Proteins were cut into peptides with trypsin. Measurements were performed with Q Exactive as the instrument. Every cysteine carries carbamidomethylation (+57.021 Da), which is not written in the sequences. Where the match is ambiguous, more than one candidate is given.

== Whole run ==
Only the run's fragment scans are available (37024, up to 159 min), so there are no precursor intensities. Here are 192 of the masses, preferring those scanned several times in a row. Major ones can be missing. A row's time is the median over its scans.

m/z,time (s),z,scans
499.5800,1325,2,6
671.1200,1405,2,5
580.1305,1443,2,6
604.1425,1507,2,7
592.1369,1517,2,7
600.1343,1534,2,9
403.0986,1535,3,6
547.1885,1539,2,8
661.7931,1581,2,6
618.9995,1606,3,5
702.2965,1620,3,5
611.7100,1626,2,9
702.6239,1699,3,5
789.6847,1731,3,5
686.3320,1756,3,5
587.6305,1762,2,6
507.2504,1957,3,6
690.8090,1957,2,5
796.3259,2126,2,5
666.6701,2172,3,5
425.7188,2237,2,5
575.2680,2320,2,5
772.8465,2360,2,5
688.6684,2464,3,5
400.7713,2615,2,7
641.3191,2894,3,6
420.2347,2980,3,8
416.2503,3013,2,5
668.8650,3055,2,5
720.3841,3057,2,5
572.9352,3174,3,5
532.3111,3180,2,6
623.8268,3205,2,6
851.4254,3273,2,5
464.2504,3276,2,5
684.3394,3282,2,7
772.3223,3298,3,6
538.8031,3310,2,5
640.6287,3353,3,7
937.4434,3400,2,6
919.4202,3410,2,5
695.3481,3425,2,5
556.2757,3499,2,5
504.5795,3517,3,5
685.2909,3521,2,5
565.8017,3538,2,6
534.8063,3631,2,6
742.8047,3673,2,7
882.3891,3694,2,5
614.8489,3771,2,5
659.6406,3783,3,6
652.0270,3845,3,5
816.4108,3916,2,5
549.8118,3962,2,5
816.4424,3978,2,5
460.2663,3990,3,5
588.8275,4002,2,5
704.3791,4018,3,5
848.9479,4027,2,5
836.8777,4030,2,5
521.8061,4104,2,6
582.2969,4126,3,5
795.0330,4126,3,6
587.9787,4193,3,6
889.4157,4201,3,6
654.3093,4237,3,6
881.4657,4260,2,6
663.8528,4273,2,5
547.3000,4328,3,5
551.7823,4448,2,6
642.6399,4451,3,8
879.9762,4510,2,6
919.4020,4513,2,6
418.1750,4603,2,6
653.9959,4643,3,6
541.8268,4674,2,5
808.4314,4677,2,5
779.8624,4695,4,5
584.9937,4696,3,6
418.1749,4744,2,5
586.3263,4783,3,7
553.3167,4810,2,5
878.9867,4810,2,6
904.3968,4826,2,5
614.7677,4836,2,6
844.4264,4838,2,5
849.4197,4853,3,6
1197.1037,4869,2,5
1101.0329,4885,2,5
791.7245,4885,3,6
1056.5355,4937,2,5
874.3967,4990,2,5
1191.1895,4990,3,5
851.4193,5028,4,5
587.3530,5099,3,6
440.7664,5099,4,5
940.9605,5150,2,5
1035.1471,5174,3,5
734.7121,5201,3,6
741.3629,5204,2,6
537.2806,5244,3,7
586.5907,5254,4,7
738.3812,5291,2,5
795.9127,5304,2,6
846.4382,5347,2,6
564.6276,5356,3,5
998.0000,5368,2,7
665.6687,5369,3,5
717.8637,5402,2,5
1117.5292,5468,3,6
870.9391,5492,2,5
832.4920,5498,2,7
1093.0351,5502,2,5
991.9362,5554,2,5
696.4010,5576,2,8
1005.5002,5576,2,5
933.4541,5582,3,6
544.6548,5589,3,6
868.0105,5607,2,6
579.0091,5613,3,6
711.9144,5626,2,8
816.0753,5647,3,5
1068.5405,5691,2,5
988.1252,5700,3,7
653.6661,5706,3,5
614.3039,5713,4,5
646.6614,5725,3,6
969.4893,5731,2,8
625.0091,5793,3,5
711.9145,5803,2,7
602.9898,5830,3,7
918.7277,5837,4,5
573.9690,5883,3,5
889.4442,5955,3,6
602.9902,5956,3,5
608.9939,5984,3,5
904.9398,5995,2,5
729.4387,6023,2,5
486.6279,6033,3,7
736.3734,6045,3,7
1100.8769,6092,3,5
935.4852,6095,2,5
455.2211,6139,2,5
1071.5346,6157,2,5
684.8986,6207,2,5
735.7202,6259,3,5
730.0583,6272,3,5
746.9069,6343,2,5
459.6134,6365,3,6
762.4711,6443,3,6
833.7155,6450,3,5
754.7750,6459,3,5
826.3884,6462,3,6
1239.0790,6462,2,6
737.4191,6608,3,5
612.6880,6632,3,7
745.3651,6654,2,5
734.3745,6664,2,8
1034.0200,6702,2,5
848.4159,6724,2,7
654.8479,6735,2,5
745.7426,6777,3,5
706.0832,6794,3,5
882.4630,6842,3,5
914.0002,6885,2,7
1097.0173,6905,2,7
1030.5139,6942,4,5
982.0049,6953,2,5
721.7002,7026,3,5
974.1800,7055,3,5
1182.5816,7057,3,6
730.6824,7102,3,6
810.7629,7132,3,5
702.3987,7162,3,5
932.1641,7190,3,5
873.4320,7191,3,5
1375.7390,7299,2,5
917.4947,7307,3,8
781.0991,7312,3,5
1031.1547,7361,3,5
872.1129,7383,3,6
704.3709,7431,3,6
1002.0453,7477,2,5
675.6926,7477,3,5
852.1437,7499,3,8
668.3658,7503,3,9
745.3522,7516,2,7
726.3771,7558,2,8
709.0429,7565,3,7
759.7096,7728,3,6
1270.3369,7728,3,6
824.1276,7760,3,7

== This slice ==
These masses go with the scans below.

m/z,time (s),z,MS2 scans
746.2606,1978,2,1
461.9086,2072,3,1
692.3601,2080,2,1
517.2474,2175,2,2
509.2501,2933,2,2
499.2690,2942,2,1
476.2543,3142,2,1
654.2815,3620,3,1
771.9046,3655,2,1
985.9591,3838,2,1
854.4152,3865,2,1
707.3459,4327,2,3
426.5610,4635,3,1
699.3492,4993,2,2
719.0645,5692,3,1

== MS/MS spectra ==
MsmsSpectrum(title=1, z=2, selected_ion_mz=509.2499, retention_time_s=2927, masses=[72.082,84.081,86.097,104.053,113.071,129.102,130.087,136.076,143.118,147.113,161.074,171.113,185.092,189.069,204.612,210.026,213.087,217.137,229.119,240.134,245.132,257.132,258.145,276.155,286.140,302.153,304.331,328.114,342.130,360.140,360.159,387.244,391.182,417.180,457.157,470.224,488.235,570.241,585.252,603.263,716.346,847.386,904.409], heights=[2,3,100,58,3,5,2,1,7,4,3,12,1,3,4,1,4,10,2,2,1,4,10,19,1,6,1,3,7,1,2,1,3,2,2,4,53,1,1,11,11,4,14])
Proposed peptides: {"LGMIDPDEK": "99%"}
Interpreted peaks:
84.081 → imm. K-NH3
86.097 → imm. L/I
104.053 → imm. M
129.102 → y(1)-H2O
130.087 → y(1)-NH3
143.118 → a(2)
147.113 → y(1)
161.074 → int(GM-CO)
171.113 → b(2)
185.092 → int(DP-CO)
189.069 → int(GM)
213.087 → int(DP)
217.137 → int(MI-CO)
229.119 → int(ID)
245.132 → int(MI)
258.145 → y(2)-H2O
276.155 → y(2)
302.153 → b(3)
328.114 → int(DPD)
342.130 → int(PDE)
360.159 → int(MID)
391.182 → y(3)
417.180 → int(GMID)
457.157 → int(DPDE)
470.224 → y(4)-H2O
488.235 → y(4)
585.252 → y(5)-H2O
603.263 → y(5)
716.346 → y(6)
847.386 → y(7)
904.409 → y(8)

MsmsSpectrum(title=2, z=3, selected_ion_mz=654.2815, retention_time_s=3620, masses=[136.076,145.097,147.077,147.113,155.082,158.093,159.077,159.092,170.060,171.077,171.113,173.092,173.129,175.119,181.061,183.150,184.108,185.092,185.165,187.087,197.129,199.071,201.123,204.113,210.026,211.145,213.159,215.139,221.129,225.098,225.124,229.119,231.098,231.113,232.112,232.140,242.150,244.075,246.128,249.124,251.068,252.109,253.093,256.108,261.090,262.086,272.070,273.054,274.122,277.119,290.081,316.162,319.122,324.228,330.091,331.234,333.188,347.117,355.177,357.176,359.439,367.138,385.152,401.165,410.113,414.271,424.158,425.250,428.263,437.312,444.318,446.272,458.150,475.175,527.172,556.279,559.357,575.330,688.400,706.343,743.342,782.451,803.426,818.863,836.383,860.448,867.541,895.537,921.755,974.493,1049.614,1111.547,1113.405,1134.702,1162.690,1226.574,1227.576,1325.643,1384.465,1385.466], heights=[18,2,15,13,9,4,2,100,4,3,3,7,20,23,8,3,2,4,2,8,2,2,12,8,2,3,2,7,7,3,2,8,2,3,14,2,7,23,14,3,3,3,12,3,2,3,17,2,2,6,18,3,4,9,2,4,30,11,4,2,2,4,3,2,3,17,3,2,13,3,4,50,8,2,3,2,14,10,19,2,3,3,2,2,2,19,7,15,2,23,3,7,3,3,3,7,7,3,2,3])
Proposed peptides: {"ECWCVDHNGDEILGTR": "99%"}
Interpreted peaks:
158.093 → y(1)-NH3
159.077 → int(GT)
159.092 → imm. W
171.113 → int(LG)
175.119 → y(1)
225.098 → int(DH-CO)
252.109 → int(HN)
253.093 → int(DH)
262.086 → a(2)
272.070 → b(2)-H2O
290.081 → b(2)
316.162 → y(3)-NH3
319.122 → int(CW-CO)
333.188 → y(3)
347.117 → int(CW)
367.138 → int(DHN)
424.158 → int(DHNG)
428.263 → y(4)-H2O
446.272 → y(4)
458.150 → b(3)-H2O
556.279 → y(10)^2
559.357 → y(5)
688.400 → y(6)
743.342 → y(13)^2
803.426 → y(7)
836.383 → y(14)^2
860.448 → y(8)
974.493 → y(9)
1111.547 → y(10)
1226.574 → y(11)
1227.576 → y(11) M+1
1325.643 → y(12)
1384.465 → b(11)-H2O
1385.466 → b(11)-H2O M+1

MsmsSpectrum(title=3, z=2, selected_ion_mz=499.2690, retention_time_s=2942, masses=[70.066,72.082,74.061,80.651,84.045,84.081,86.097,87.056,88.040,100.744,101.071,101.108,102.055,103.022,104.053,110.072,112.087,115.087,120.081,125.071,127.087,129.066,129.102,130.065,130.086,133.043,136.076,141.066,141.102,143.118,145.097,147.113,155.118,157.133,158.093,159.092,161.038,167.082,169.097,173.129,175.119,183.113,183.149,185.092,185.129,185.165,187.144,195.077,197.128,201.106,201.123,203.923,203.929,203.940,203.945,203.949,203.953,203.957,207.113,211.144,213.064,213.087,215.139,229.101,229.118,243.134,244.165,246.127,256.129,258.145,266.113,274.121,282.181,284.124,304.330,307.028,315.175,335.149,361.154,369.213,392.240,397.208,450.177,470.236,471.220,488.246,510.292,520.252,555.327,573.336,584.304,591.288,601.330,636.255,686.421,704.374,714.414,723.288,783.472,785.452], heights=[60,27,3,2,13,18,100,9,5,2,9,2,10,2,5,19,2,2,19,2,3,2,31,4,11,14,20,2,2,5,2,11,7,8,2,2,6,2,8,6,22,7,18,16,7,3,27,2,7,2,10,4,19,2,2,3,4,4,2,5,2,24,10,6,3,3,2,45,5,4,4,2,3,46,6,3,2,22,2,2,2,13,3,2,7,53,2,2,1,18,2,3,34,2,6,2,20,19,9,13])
Proposed peptides: {"(+26.02)-DAALLPSER": "80%", "something else": "20%"}
Interpreted peaks:
70.066 → imm. P
84.045 → imm. E-H2O
86.097 → imm. L/I
88.040 → imm. D
102.055 → imm. E
112.087 → imm. R-NH3
157.133 → int(AL-CO)
158.093 → y(1)-NH3
175.119 → y(1)
183.149 → int(LP-CO)
185.092 → a(2)
185.129 → int(AL)
195.077 → b(2)-H2O
211.144 → int(LP)
213.087 → b(2)
256.129 → a(3)
266.113 → b(3)-H2O
284.124 → b(3)
369.213 → a(4)
397.208 → b(4)
470.236 → y(4)-H2O
471.220 → y(4)-NH3
488.246 → y(4)
510.292 → b(5)
584.304 → y(5)-NH3
601.330 → y(5)
714.414 → y(6)
785.452 → y(7)

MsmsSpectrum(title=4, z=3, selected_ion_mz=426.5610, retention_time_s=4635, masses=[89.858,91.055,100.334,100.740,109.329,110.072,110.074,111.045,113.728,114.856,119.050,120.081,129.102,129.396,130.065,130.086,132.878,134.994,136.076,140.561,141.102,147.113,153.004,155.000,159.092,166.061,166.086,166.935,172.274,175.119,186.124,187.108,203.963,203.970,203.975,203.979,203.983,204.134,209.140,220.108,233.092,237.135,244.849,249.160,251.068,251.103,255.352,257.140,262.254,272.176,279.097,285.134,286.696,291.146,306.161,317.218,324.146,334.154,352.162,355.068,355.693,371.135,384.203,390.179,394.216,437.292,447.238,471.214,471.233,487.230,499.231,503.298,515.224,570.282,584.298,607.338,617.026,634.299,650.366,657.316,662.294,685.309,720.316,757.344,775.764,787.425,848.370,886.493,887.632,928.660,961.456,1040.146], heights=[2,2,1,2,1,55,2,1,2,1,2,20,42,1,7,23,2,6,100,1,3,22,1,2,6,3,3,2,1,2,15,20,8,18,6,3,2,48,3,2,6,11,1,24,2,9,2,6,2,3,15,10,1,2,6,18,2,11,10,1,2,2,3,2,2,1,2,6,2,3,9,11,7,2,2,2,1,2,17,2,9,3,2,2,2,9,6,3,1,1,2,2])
Proposed peptides: {"LYDVHFWIGK": "99%"}
Interpreted peaks:
110.072 → imm. H
120.081 → imm. F
129.102 → y(1)-H2O
130.086 → y(1)-NH3
136.076 → imm. Y
147.113 → y(1)
159.092 → imm. W
186.124 → y(2)-H2O
187.108 → y(2)-NH3
204.134 → y(2)
209.140 → int(VH-CO)
237.135 → int(VH)
249.160 → a(2)
251.103 → int(YD-CO)
257.140 → int(HF-CO)
279.097 → int(YD)
285.134 → int(HF)
306.161 → int(FW-CO)
317.218 → y(3)
334.154 → int(FW)
352.162 → int(DVH)
384.203 → int(VHF)
394.216 → y(6)^2
447.238 → int(FWI)
471.214 → int(HFW)
499.231 → int(DVHF)
503.298 → y(4)
515.224 → int(YDVH)
570.282 → int(VHFW)
584.298 → int(HFWI)
650.366 → y(5)
787.425 → y(6)
886.493 → y(7)
961.456 → b(7)

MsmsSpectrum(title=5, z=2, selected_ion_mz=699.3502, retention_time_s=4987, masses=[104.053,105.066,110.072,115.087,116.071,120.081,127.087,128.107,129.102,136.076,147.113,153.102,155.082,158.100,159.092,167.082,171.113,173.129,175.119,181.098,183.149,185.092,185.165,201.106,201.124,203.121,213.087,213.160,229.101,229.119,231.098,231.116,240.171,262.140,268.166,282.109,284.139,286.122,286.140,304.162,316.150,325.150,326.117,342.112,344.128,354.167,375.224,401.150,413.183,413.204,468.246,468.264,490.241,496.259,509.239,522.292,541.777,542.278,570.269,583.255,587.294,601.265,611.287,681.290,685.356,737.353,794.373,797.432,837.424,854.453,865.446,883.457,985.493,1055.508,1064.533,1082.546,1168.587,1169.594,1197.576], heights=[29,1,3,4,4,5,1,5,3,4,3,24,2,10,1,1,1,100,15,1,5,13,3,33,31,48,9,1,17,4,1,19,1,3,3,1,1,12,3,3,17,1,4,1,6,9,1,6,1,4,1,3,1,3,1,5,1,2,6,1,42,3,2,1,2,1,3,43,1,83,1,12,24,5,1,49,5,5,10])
Proposed peptides: {"SIDPMGPLPWER": "99%"}
Interpreted peaks:
104.053 → imm. M
127.087 → int(GP-CO)
155.082 → int(GP)
159.092 → imm. W
173.129 → a(2)
175.119 → y(1)
185.092 → int(DP-CO)
201.106 → int(PM-CO)
201.124 → b(2)
213.087 → int(DP)
229.101 → int(PM)
229.119 → int(ID)
268.166 → int(GPL)
284.139 → int(PW)
286.122 → int(PMG)
304.162 → y(2)
316.150 → b(3)
344.128 → int(DPM)
401.150 → int(DPMG)
413.183 → int(PWE)
413.204 → b(4)
490.241 → y(3)
496.259 → int(PMGPL)
541.777 → y(9)^2
542.278 → y(9)^2 M+1
570.269 → y(4)-NH3
583.255 → b(6)-H2O
587.294 → y(4)
601.265 → b(6)
797.432 → y(6)
837.424 → y(7)-NH3
854.453 → y(7)
985.493 → y(8)
1064.533 → y(9)-H2O
1082.546 → y(9)
1197.576 → y(10)

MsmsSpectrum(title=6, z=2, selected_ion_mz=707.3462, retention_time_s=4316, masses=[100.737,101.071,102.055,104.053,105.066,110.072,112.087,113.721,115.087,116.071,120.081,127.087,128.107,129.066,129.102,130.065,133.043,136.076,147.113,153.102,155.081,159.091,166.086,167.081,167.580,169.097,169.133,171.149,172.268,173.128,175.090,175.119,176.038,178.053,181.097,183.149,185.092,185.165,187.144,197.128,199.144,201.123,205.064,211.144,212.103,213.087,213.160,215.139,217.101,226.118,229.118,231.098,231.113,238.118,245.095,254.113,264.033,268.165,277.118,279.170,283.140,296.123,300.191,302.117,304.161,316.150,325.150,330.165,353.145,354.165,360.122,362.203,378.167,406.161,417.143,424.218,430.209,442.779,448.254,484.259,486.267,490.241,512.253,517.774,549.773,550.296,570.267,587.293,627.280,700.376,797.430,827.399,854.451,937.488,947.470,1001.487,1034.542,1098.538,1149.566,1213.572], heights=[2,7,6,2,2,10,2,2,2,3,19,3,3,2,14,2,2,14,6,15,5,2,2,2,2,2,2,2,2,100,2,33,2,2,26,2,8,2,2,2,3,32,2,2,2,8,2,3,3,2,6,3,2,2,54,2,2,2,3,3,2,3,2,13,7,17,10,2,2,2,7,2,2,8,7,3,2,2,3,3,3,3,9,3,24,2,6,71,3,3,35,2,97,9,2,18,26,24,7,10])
Compared with scan 5, the neutral mass is about 15.99 Da heavier. The peaks in common include scan 5's b(2), b(3), y(1), y(2), y(3), y(4), y(6) and y(7). Shifted by that mass, divided by the ion's charge: scan 5's y(8) to 1001.487, y(9) to 1098.538, y(9)^2 to 549.773, y(10) to 1213.572.
Proposed peptides: {"SIDPM(+15.99)GPLPWER": "99%"}
Interpreted peaks:
102.055 → imm. E
104.053 → imm. M
112.087 → imm. R-NH3
127.087 → int(GP-CO)
155.081 → int(GP)
159.091 → imm. W
173.128 → a(2)
175.119 → y(1)
183.149 → int(PL-CO)
185.092 → int(DP-CO)
201.123 → b(2)
205.064 → int(M(+15.99)G)
211.144 → int(PL)
213.087 → int(DP)
217.101 → int(PM(+15.99)-CO)
229.118 → int(ID)
245.095 → int(PM(+15.99))
268.165 → int(GPL)
302.117 → int(PM(+15.99)G)
304.161 → y(2)
316.150 → b(3)
360.122 → int(DPM(+15.99))
417.143 → int(DPM(+15.99)G)
490.241 → y(3)
512.253 → int(PM(+15.99)GPL)
517.774 → y(9)-CH4SO^2
549.773 → y(9)^2
570.267 → y(4)-NH3
587.293 → y(4)
700.376 → y(5)
797.430 → y(6)
827.399 → b(8)
854.451 → y(7)
937.488 → y(8)-CH4SO
1001.487 → y(8)
1034.542 → y(9)-CH4SO
1098.538 → y(9)
1149.566 → y(10)-CH4SO
1213.572 → y(10)

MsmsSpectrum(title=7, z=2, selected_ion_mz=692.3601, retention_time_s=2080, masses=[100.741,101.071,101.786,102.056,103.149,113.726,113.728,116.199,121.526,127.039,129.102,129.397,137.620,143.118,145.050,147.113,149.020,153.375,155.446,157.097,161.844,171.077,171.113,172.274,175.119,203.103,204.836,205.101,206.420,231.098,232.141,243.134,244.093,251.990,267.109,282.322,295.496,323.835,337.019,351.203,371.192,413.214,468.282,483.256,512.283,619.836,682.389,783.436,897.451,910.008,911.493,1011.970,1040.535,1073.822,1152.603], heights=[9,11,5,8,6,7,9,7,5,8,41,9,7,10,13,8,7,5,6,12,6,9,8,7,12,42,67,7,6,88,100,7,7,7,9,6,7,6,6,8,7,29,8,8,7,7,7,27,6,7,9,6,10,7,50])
Proposed peptides: {"TEIEQTAVVHEK": "99%"}
Interpreted peaks:
101.071 → imm. Q
102.056 → imm. E
129.102 → y(1)-H2O
147.113 → y(1)
203.103 → a(2)
231.098 → b(2)
371.192 → int(IEQ)
413.214 → y(3)
512.283 → y(4)
682.389 → y(6)
783.436 → y(7)
911.493 → y(8)
1040.535 → y(9)

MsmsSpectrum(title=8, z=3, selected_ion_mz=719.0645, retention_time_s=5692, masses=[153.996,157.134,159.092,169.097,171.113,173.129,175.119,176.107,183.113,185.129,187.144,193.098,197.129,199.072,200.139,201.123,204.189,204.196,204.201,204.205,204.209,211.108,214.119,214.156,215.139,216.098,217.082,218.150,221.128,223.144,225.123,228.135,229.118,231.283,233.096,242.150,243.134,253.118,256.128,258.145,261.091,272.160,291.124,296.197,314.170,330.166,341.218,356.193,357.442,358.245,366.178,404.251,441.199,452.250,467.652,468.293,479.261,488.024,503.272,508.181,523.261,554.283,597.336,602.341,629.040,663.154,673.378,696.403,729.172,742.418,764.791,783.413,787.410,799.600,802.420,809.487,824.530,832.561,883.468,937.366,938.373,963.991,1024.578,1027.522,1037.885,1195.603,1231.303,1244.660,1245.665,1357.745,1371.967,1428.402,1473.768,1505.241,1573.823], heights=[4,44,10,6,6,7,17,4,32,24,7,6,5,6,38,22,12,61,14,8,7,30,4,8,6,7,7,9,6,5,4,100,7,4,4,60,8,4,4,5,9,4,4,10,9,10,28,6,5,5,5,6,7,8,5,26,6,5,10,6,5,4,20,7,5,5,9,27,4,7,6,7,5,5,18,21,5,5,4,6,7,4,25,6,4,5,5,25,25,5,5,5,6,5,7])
Proposed peptides: {"LNLQITDLGYSQIVEHLAK": "99%"}
Interpreted peaks:
200.139 → a(2)
201.123 → y(2)-NH3
211.108 → b(2)-NH3
218.150 → y(2)
228.135 → b(2)
330.166 → int(ITD)
341.218 → b(3)
356.193 → int(NLQ)
366.178 → int(VEH)
452.250 → b(4)-NH3
468.293 → y(4)
479.261 → int(IVEH)
597.336 → y(5)
696.403 → y(6)
787.410 → y(14)^2
809.487 → y(7)
1024.578 → y(9)
1244.660 → y(11)
1245.665 → y(11) M+1
1357.745 → y(12)
1573.823 → y(14)

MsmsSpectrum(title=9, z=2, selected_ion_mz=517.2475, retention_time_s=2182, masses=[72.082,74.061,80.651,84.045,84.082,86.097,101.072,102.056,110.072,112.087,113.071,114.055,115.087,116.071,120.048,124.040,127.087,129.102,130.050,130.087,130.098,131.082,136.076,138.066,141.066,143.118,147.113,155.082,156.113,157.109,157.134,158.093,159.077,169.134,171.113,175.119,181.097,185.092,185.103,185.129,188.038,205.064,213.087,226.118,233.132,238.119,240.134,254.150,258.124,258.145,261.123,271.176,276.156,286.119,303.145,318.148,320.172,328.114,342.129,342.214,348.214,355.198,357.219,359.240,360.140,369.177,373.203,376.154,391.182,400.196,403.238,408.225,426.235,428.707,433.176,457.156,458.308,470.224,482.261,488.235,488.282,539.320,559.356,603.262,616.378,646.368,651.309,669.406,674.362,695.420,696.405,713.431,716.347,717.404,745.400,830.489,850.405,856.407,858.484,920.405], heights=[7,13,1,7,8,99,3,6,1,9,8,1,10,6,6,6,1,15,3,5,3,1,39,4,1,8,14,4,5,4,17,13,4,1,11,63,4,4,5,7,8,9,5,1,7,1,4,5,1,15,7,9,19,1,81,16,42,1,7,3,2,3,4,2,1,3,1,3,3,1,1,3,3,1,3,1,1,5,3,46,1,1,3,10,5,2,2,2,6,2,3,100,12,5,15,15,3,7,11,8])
Relative to scan 1, the neutral mass is about 16.00 Da heavier. The peaks in common include scan 1's b(2), y(1), y(2), y(3), y(4), y(5) and y(6). Moved by the same mass: that scan's b(3) to 318.148, y(8) to 920.405.
Proposed peptides: {"LGM(+15.99)IDPDEK": "99%"}
Interpreted peaks:
84.045 → imm. E-H2O
84.082 → imm. K-NH3
86.097 → imm. L/I
102.056 → imm. E
129.102 → y(1)-H2O
130.087 → y(1)-NH3
143.118 → a(2)
147.113 → y(1)
171.113 → b(2)
254.150 → b(3)-CH4SO
258.145 → y(2)-H2O
276.156 → y(2)
318.148 → b(3)
328.114 → int(DPD)
342.129 → int(PDE)
376.154 → int(M(+15.99)ID)
391.182 → y(3)
433.176 → int(GM(+15.99)ID)
457.156 → int(DPDE)
470.224 → y(4)-H2O
482.261 → b(5)-CH4SO
488.235 → y(4)
603.262 → y(5)
716.347 → y(6)
856.407 → y(8)-CH4SO
920.405 → y(8)

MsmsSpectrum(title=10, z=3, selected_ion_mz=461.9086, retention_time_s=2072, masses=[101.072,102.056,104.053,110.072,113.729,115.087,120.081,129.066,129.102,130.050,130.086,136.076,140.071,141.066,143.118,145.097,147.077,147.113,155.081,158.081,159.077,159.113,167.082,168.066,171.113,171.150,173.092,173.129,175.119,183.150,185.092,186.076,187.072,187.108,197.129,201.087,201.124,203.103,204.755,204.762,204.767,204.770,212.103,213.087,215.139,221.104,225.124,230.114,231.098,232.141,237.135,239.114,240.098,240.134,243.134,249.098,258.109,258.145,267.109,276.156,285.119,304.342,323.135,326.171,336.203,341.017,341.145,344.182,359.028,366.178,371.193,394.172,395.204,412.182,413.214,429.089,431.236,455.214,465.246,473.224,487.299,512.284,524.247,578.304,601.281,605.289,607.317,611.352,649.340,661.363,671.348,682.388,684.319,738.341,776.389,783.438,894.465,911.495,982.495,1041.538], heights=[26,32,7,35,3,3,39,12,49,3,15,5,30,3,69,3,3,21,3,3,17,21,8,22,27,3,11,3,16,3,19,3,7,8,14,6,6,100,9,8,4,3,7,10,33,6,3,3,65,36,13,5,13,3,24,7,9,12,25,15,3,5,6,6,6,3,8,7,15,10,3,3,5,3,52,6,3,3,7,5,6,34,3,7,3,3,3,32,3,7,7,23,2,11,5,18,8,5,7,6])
Same neutral mass as scan 7, in a different charge state and at about the same time. The peaks in common include scan 7's b(2), y(1), y(3), y(4), y(6), y(7) and y(8).
Proposed peptides: {"TEIEQTAVVHEK": "99%"}
Interpreted peaks:
101.072 → imm. Q
102.056 → imm. E
110.072 → imm. H
129.102 → y(1)-H2O
130.086 → y(1)-NH3
147.113 → y(1)
203.103 → a(2)
213.087 → b(2)-H2O
231.098 → b(2)
258.145 → y(2)-H2O
276.156 → y(2)
326.171 → b(3)-H2O
336.203 → int(VVH)
344.182 → b(3)
366.178 → int(VHE)
371.193 → int(IEQ)
395.204 → y(3)-H2O
413.214 → y(3)
455.214 → b(4)-H2O
465.246 → int(VVHE)
473.224 → b(4)
512.284 → y(4)
601.281 → b(5)
611.352 → y(5)
682.388 → y(6)
684.319 → b(6)-H2O
783.438 → y(7)
894.465 → y(8)-NH3
911.495 → y(8)

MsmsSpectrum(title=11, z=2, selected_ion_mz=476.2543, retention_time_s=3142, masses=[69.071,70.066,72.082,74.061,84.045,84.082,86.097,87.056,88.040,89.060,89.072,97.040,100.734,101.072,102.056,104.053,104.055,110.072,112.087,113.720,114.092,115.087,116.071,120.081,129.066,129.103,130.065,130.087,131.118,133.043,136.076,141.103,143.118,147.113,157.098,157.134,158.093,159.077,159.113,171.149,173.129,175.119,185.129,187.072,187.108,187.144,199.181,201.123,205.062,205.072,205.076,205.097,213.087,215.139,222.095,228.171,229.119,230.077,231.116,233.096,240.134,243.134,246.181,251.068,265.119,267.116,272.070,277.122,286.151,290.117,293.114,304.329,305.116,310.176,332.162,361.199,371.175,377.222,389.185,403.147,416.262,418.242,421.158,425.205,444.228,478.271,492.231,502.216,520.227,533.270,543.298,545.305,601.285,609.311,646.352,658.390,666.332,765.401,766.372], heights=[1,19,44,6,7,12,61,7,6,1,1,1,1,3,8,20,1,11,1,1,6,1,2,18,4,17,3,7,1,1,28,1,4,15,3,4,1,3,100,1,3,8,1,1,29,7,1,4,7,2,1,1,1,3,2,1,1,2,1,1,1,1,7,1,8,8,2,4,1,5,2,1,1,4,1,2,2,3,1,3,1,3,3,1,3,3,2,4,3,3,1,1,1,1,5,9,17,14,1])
Proposed peptides: {"SVVGMTMVK": "99%"}
Interpreted peaks:
72.082 → imm. V
74.061 → imm. T
84.082 → imm. K-NH3
104.053 → imm. M
129.103 → y(1)-H2O
130.087 → y(1)-NH3
147.113 → y(1)
159.113 → a(2)
187.108 → b(2)
228.171 → y(2)-H2O
246.181 → y(2)
290.117 → int(GMT)
332.162 → int(TMV)
377.222 → y(3)
389.185 → int(VGMT)
421.158 → int(GMTM)
478.271 → y(4)
609.311 → y(5)
666.332 → y(6)
765.401 → y(7)

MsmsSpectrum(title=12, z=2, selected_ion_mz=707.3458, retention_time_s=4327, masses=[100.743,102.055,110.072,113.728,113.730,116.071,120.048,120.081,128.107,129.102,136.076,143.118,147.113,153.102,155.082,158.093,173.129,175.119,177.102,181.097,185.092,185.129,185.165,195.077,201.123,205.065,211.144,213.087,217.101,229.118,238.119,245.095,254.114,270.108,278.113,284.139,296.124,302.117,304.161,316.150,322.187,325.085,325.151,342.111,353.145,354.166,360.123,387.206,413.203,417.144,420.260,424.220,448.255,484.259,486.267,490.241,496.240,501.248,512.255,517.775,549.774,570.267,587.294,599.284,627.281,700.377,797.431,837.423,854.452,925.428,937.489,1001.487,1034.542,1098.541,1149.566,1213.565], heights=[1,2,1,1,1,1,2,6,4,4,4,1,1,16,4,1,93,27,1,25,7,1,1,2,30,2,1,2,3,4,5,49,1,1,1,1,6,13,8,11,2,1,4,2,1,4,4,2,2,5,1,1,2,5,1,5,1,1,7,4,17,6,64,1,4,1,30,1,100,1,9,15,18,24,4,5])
Same precursor as scan 6 and at about the same time. The peaks in common include that scan's y(4), y(5), y(6), y(7), y(8), y(9), y(9)^2 and y(10).
Proposed peptides: {"SIDPM(+15.99)GPLPWER": "99%"}
Interpreted peaks:
102.055 → imm. E
155.082 → int(GP)
158.093 → y(1)-NH3
173.129 → a(2)
175.119 → y(1)
185.092 → int(DP-CO)
201.123 → b(2)
205.065 → int(M(+15.99)G)
211.144 → int(PL)
213.087 → int(DP)
217.101 → int(PM(+15.99)-CO)
229.118 → int(ID)
245.095 → int(PM(+15.99))
284.139 → int(PW)
302.117 → int(PM(+15.99)G)
304.161 → y(2)
316.150 → b(3)
360.123 → int(DPM(+15.99))
413.203 → b(4)
417.144 → int(DPM(+15.99)G)
490.241 → y(3)
496.240 → b(5)-CH4SO
501.248 → y(8)^2
512.255 → int(PM(+15.99)GPL)
517.775 → y(9)-CH4SO^2
549.774 → y(9)^2
570.267 → y(4)-NH3
587.294 → y(4)
700.377 → y(5)
797.431 → y(6)
837.423 → y(7)-NH3
854.452 → y(7)
937.489 → y(8)-CH4SO
1001.487 → y(8)
1034.542 → y(9)-CH4SO
1098.541 → y(9)
1149.566 → y(10)-CH4SO
1213.565 → y(10)

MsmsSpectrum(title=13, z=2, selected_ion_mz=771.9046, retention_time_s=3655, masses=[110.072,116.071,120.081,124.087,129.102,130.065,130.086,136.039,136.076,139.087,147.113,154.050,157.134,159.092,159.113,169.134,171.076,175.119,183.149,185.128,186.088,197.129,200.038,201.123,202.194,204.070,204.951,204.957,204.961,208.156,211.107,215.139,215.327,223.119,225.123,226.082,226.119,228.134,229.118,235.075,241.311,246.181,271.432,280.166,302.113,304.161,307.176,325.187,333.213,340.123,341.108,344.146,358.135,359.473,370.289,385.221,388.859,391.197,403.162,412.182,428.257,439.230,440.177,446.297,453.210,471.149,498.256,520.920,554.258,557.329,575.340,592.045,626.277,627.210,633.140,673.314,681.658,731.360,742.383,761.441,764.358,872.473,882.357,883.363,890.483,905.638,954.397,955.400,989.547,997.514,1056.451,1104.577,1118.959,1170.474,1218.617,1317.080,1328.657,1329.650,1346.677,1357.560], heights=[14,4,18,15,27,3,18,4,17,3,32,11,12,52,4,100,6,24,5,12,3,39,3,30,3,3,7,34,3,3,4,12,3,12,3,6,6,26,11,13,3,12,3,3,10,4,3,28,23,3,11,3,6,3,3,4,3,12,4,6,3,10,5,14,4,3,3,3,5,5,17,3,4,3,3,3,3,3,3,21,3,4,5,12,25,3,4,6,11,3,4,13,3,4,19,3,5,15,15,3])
Proposed peptides: {"PVQNDVESVELSVK": "99%"}
Interpreted peaks:
129.102 → y(1)-H2O
130.086 → y(1)-NH3
147.113 → y(1)
169.134 → a(2)
197.129 → b(2)
201.123 → int(LS)
211.107 → int(VE-H2O)
228.134 → int(VQ)
229.118 → int(VE)
246.181 → y(2)
307.176 → b(3)-H2O
325.187 → b(3)
333.213 → y(3)
344.146 → int(DVE)
358.135 → int(QND)
439.230 → b(4)
446.297 → y(4)
554.258 → b(5)
557.329 → y(5)-H2O
575.340 → y(5)
761.441 → y(7)
764.358 → b(7)-H2O
872.473 → y(8)-H2O
890.483 → y(8)
989.547 → y(9)
1104.577 → y(10)
1218.617 → y(11)
1328.657 → y(12)-H2O
1329.650 → y(12)-NH3
1346.677 → y(12)

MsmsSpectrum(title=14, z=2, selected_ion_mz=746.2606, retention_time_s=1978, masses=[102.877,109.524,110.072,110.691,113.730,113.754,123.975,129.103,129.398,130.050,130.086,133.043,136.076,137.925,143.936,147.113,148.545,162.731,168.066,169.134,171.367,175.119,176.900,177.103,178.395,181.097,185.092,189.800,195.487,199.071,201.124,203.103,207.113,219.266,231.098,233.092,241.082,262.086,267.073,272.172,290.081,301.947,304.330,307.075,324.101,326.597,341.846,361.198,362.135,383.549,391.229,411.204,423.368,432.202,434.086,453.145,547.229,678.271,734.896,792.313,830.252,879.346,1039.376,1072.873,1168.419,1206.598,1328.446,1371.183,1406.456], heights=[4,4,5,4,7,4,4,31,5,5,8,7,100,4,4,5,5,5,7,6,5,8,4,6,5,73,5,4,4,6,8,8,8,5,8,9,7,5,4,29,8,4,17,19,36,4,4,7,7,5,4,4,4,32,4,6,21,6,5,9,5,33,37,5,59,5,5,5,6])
Proposed peptides: {"YCECSNMDCPR": "99%"}
Interpreted peaks:
133.043 → imm. C(cam)
136.076 → imm. Y
175.119 → y(1)
262.086 → int(CE-CO)
272.172 → y(2)
290.081 → int(CE)
324.101 → b(2)
432.202 → y(3)
453.145 → b(3)
547.229 → y(4)
678.271 → y(5)
792.313 → y(6)
879.346 → y(7)
1039.376 → y(8)
1168.419 → y(9)
1328.446 → y(10)

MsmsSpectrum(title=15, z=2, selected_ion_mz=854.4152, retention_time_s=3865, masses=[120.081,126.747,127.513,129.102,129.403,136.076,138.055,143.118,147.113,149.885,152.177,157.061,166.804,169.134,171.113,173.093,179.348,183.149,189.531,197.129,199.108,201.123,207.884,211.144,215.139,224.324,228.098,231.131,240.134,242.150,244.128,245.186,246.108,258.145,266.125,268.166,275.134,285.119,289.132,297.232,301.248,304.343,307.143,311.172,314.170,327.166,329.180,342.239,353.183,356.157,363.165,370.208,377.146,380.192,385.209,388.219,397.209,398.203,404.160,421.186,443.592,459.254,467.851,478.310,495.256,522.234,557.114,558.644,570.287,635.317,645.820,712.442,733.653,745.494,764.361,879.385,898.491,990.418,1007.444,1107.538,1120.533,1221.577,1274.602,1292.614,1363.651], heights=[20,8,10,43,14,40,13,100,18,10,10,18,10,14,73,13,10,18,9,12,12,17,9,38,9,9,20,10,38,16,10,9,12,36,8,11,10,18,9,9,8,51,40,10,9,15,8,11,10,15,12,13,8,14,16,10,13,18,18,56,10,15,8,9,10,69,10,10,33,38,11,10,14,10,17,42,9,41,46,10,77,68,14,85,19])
Proposed peptides: {"GLSSAATLQDELTNCK": "99%"}
Interpreted peaks:
129.102 → y(1)-H2O
143.118 → a(2)
147.113 → y(1)
171.113 → b(2)
173.093 → int(AT)
197.129 → int(TL-H2O)
201.123 → int(LS)
215.139 → int(TL)
228.098 → int(SSA-H2O)
240.134 → b(3)-H2O
242.150 → int(LQ)
244.128 → int(AAT)
246.108 → int(SSA)
258.145 → b(3)
289.132 → y(2)-H2O
307.143 → y(2)
311.172 → int(LTN-H2O)
327.166 → b(4)-H2O
329.180 → int(LTN)
398.203 → b(5)-H2O
404.160 → y(3)-NH3
421.186 → y(3)
522.234 → y(4)
570.287 → b(7)-H2O
635.317 → y(5)
764.361 → y(6)
879.385 → y(7)
990.418 → y(8)-NH3
1007.444 → y(8)
1120.533 → y(9)
1221.577 → y(10)
1274.602 → y(11)-H2O
1292.614 → y(11)
1363.651 → y(12)

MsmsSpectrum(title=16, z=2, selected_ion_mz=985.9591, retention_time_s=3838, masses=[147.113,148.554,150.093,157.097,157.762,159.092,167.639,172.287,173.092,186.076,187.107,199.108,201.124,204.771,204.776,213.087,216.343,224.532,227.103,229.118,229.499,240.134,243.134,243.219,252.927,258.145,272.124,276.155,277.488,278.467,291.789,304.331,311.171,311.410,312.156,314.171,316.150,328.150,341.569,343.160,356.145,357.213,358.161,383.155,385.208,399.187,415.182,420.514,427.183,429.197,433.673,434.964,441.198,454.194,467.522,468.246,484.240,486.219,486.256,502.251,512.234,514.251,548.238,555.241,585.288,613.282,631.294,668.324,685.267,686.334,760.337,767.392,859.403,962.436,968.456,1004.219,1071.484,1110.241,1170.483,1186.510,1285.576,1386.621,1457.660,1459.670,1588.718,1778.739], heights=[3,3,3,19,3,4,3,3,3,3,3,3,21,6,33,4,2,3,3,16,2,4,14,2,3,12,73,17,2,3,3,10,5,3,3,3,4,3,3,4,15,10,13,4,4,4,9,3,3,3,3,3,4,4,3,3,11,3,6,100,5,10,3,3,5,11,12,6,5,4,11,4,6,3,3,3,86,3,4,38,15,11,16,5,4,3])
Proposed peptides: {"GVDLEATVDPDVEEPEEK": "99%"}
Interpreted peaks:
147.113 → y(1)
157.097 → b(2)
173.092 → int(AT)
199.108 → int(EP-CO)
201.124 → int(TV)
213.087 → int(DP)
227.103 → int(EP)
229.118 → int(DL)
243.134 → int(LE)
258.145 → y(2)-H2O
272.124 → b(3)
276.155 → y(2)
312.156 → int(VDP)
314.171 → int(LEA)
316.150 → int(TVD)
356.145 → int(EEP)
357.213 → a(4)
358.161 → int(DLE)
385.208 → b(4)
427.183 → int(VDPD)
429.197 → int(DLEA)
441.198 → int(PDVE)
484.240 → y(4)-H2O
486.256 → a(5)
502.251 → y(4)
514.251 → b(5)
585.288 → b(6)
613.282 → y(5)-H2O
631.294 → y(5)
668.324 → b(7)-H2O
686.334 → b(7)
760.337 → y(6)
767.392 → b(8)-H2O
859.403 → y(7)
1071.484 → y(9)
1186.510 → y(10)
1285.576 → y(11)
1386.621 → y(12)
1457.660 → y(13)

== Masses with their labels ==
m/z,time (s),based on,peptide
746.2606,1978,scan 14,YCECSNMDCPR
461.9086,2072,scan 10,TEIEQTAVVHEK
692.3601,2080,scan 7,TEIEQTAVVHEK
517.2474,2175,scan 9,LGM(+15.99)IDPDEK
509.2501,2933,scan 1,LGMIDPDEK
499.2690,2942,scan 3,(+26.02)-DAALLPSER (uncertain)
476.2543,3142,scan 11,SVVGMTMVK
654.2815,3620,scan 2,ECWCVDHNGDEILGTR
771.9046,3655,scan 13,PVQNDVESVELSVK
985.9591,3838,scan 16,GVDLEATVDPDVEEPEEK
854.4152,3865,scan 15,GLSSAATLQDELTNCK
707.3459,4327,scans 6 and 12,SIDPM(+15.99)GPLPWER
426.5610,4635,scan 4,LYDVHFWIGK
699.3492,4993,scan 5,SIDPMGPLPWER
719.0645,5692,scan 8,LNLQITDLGYSQIVEHLAK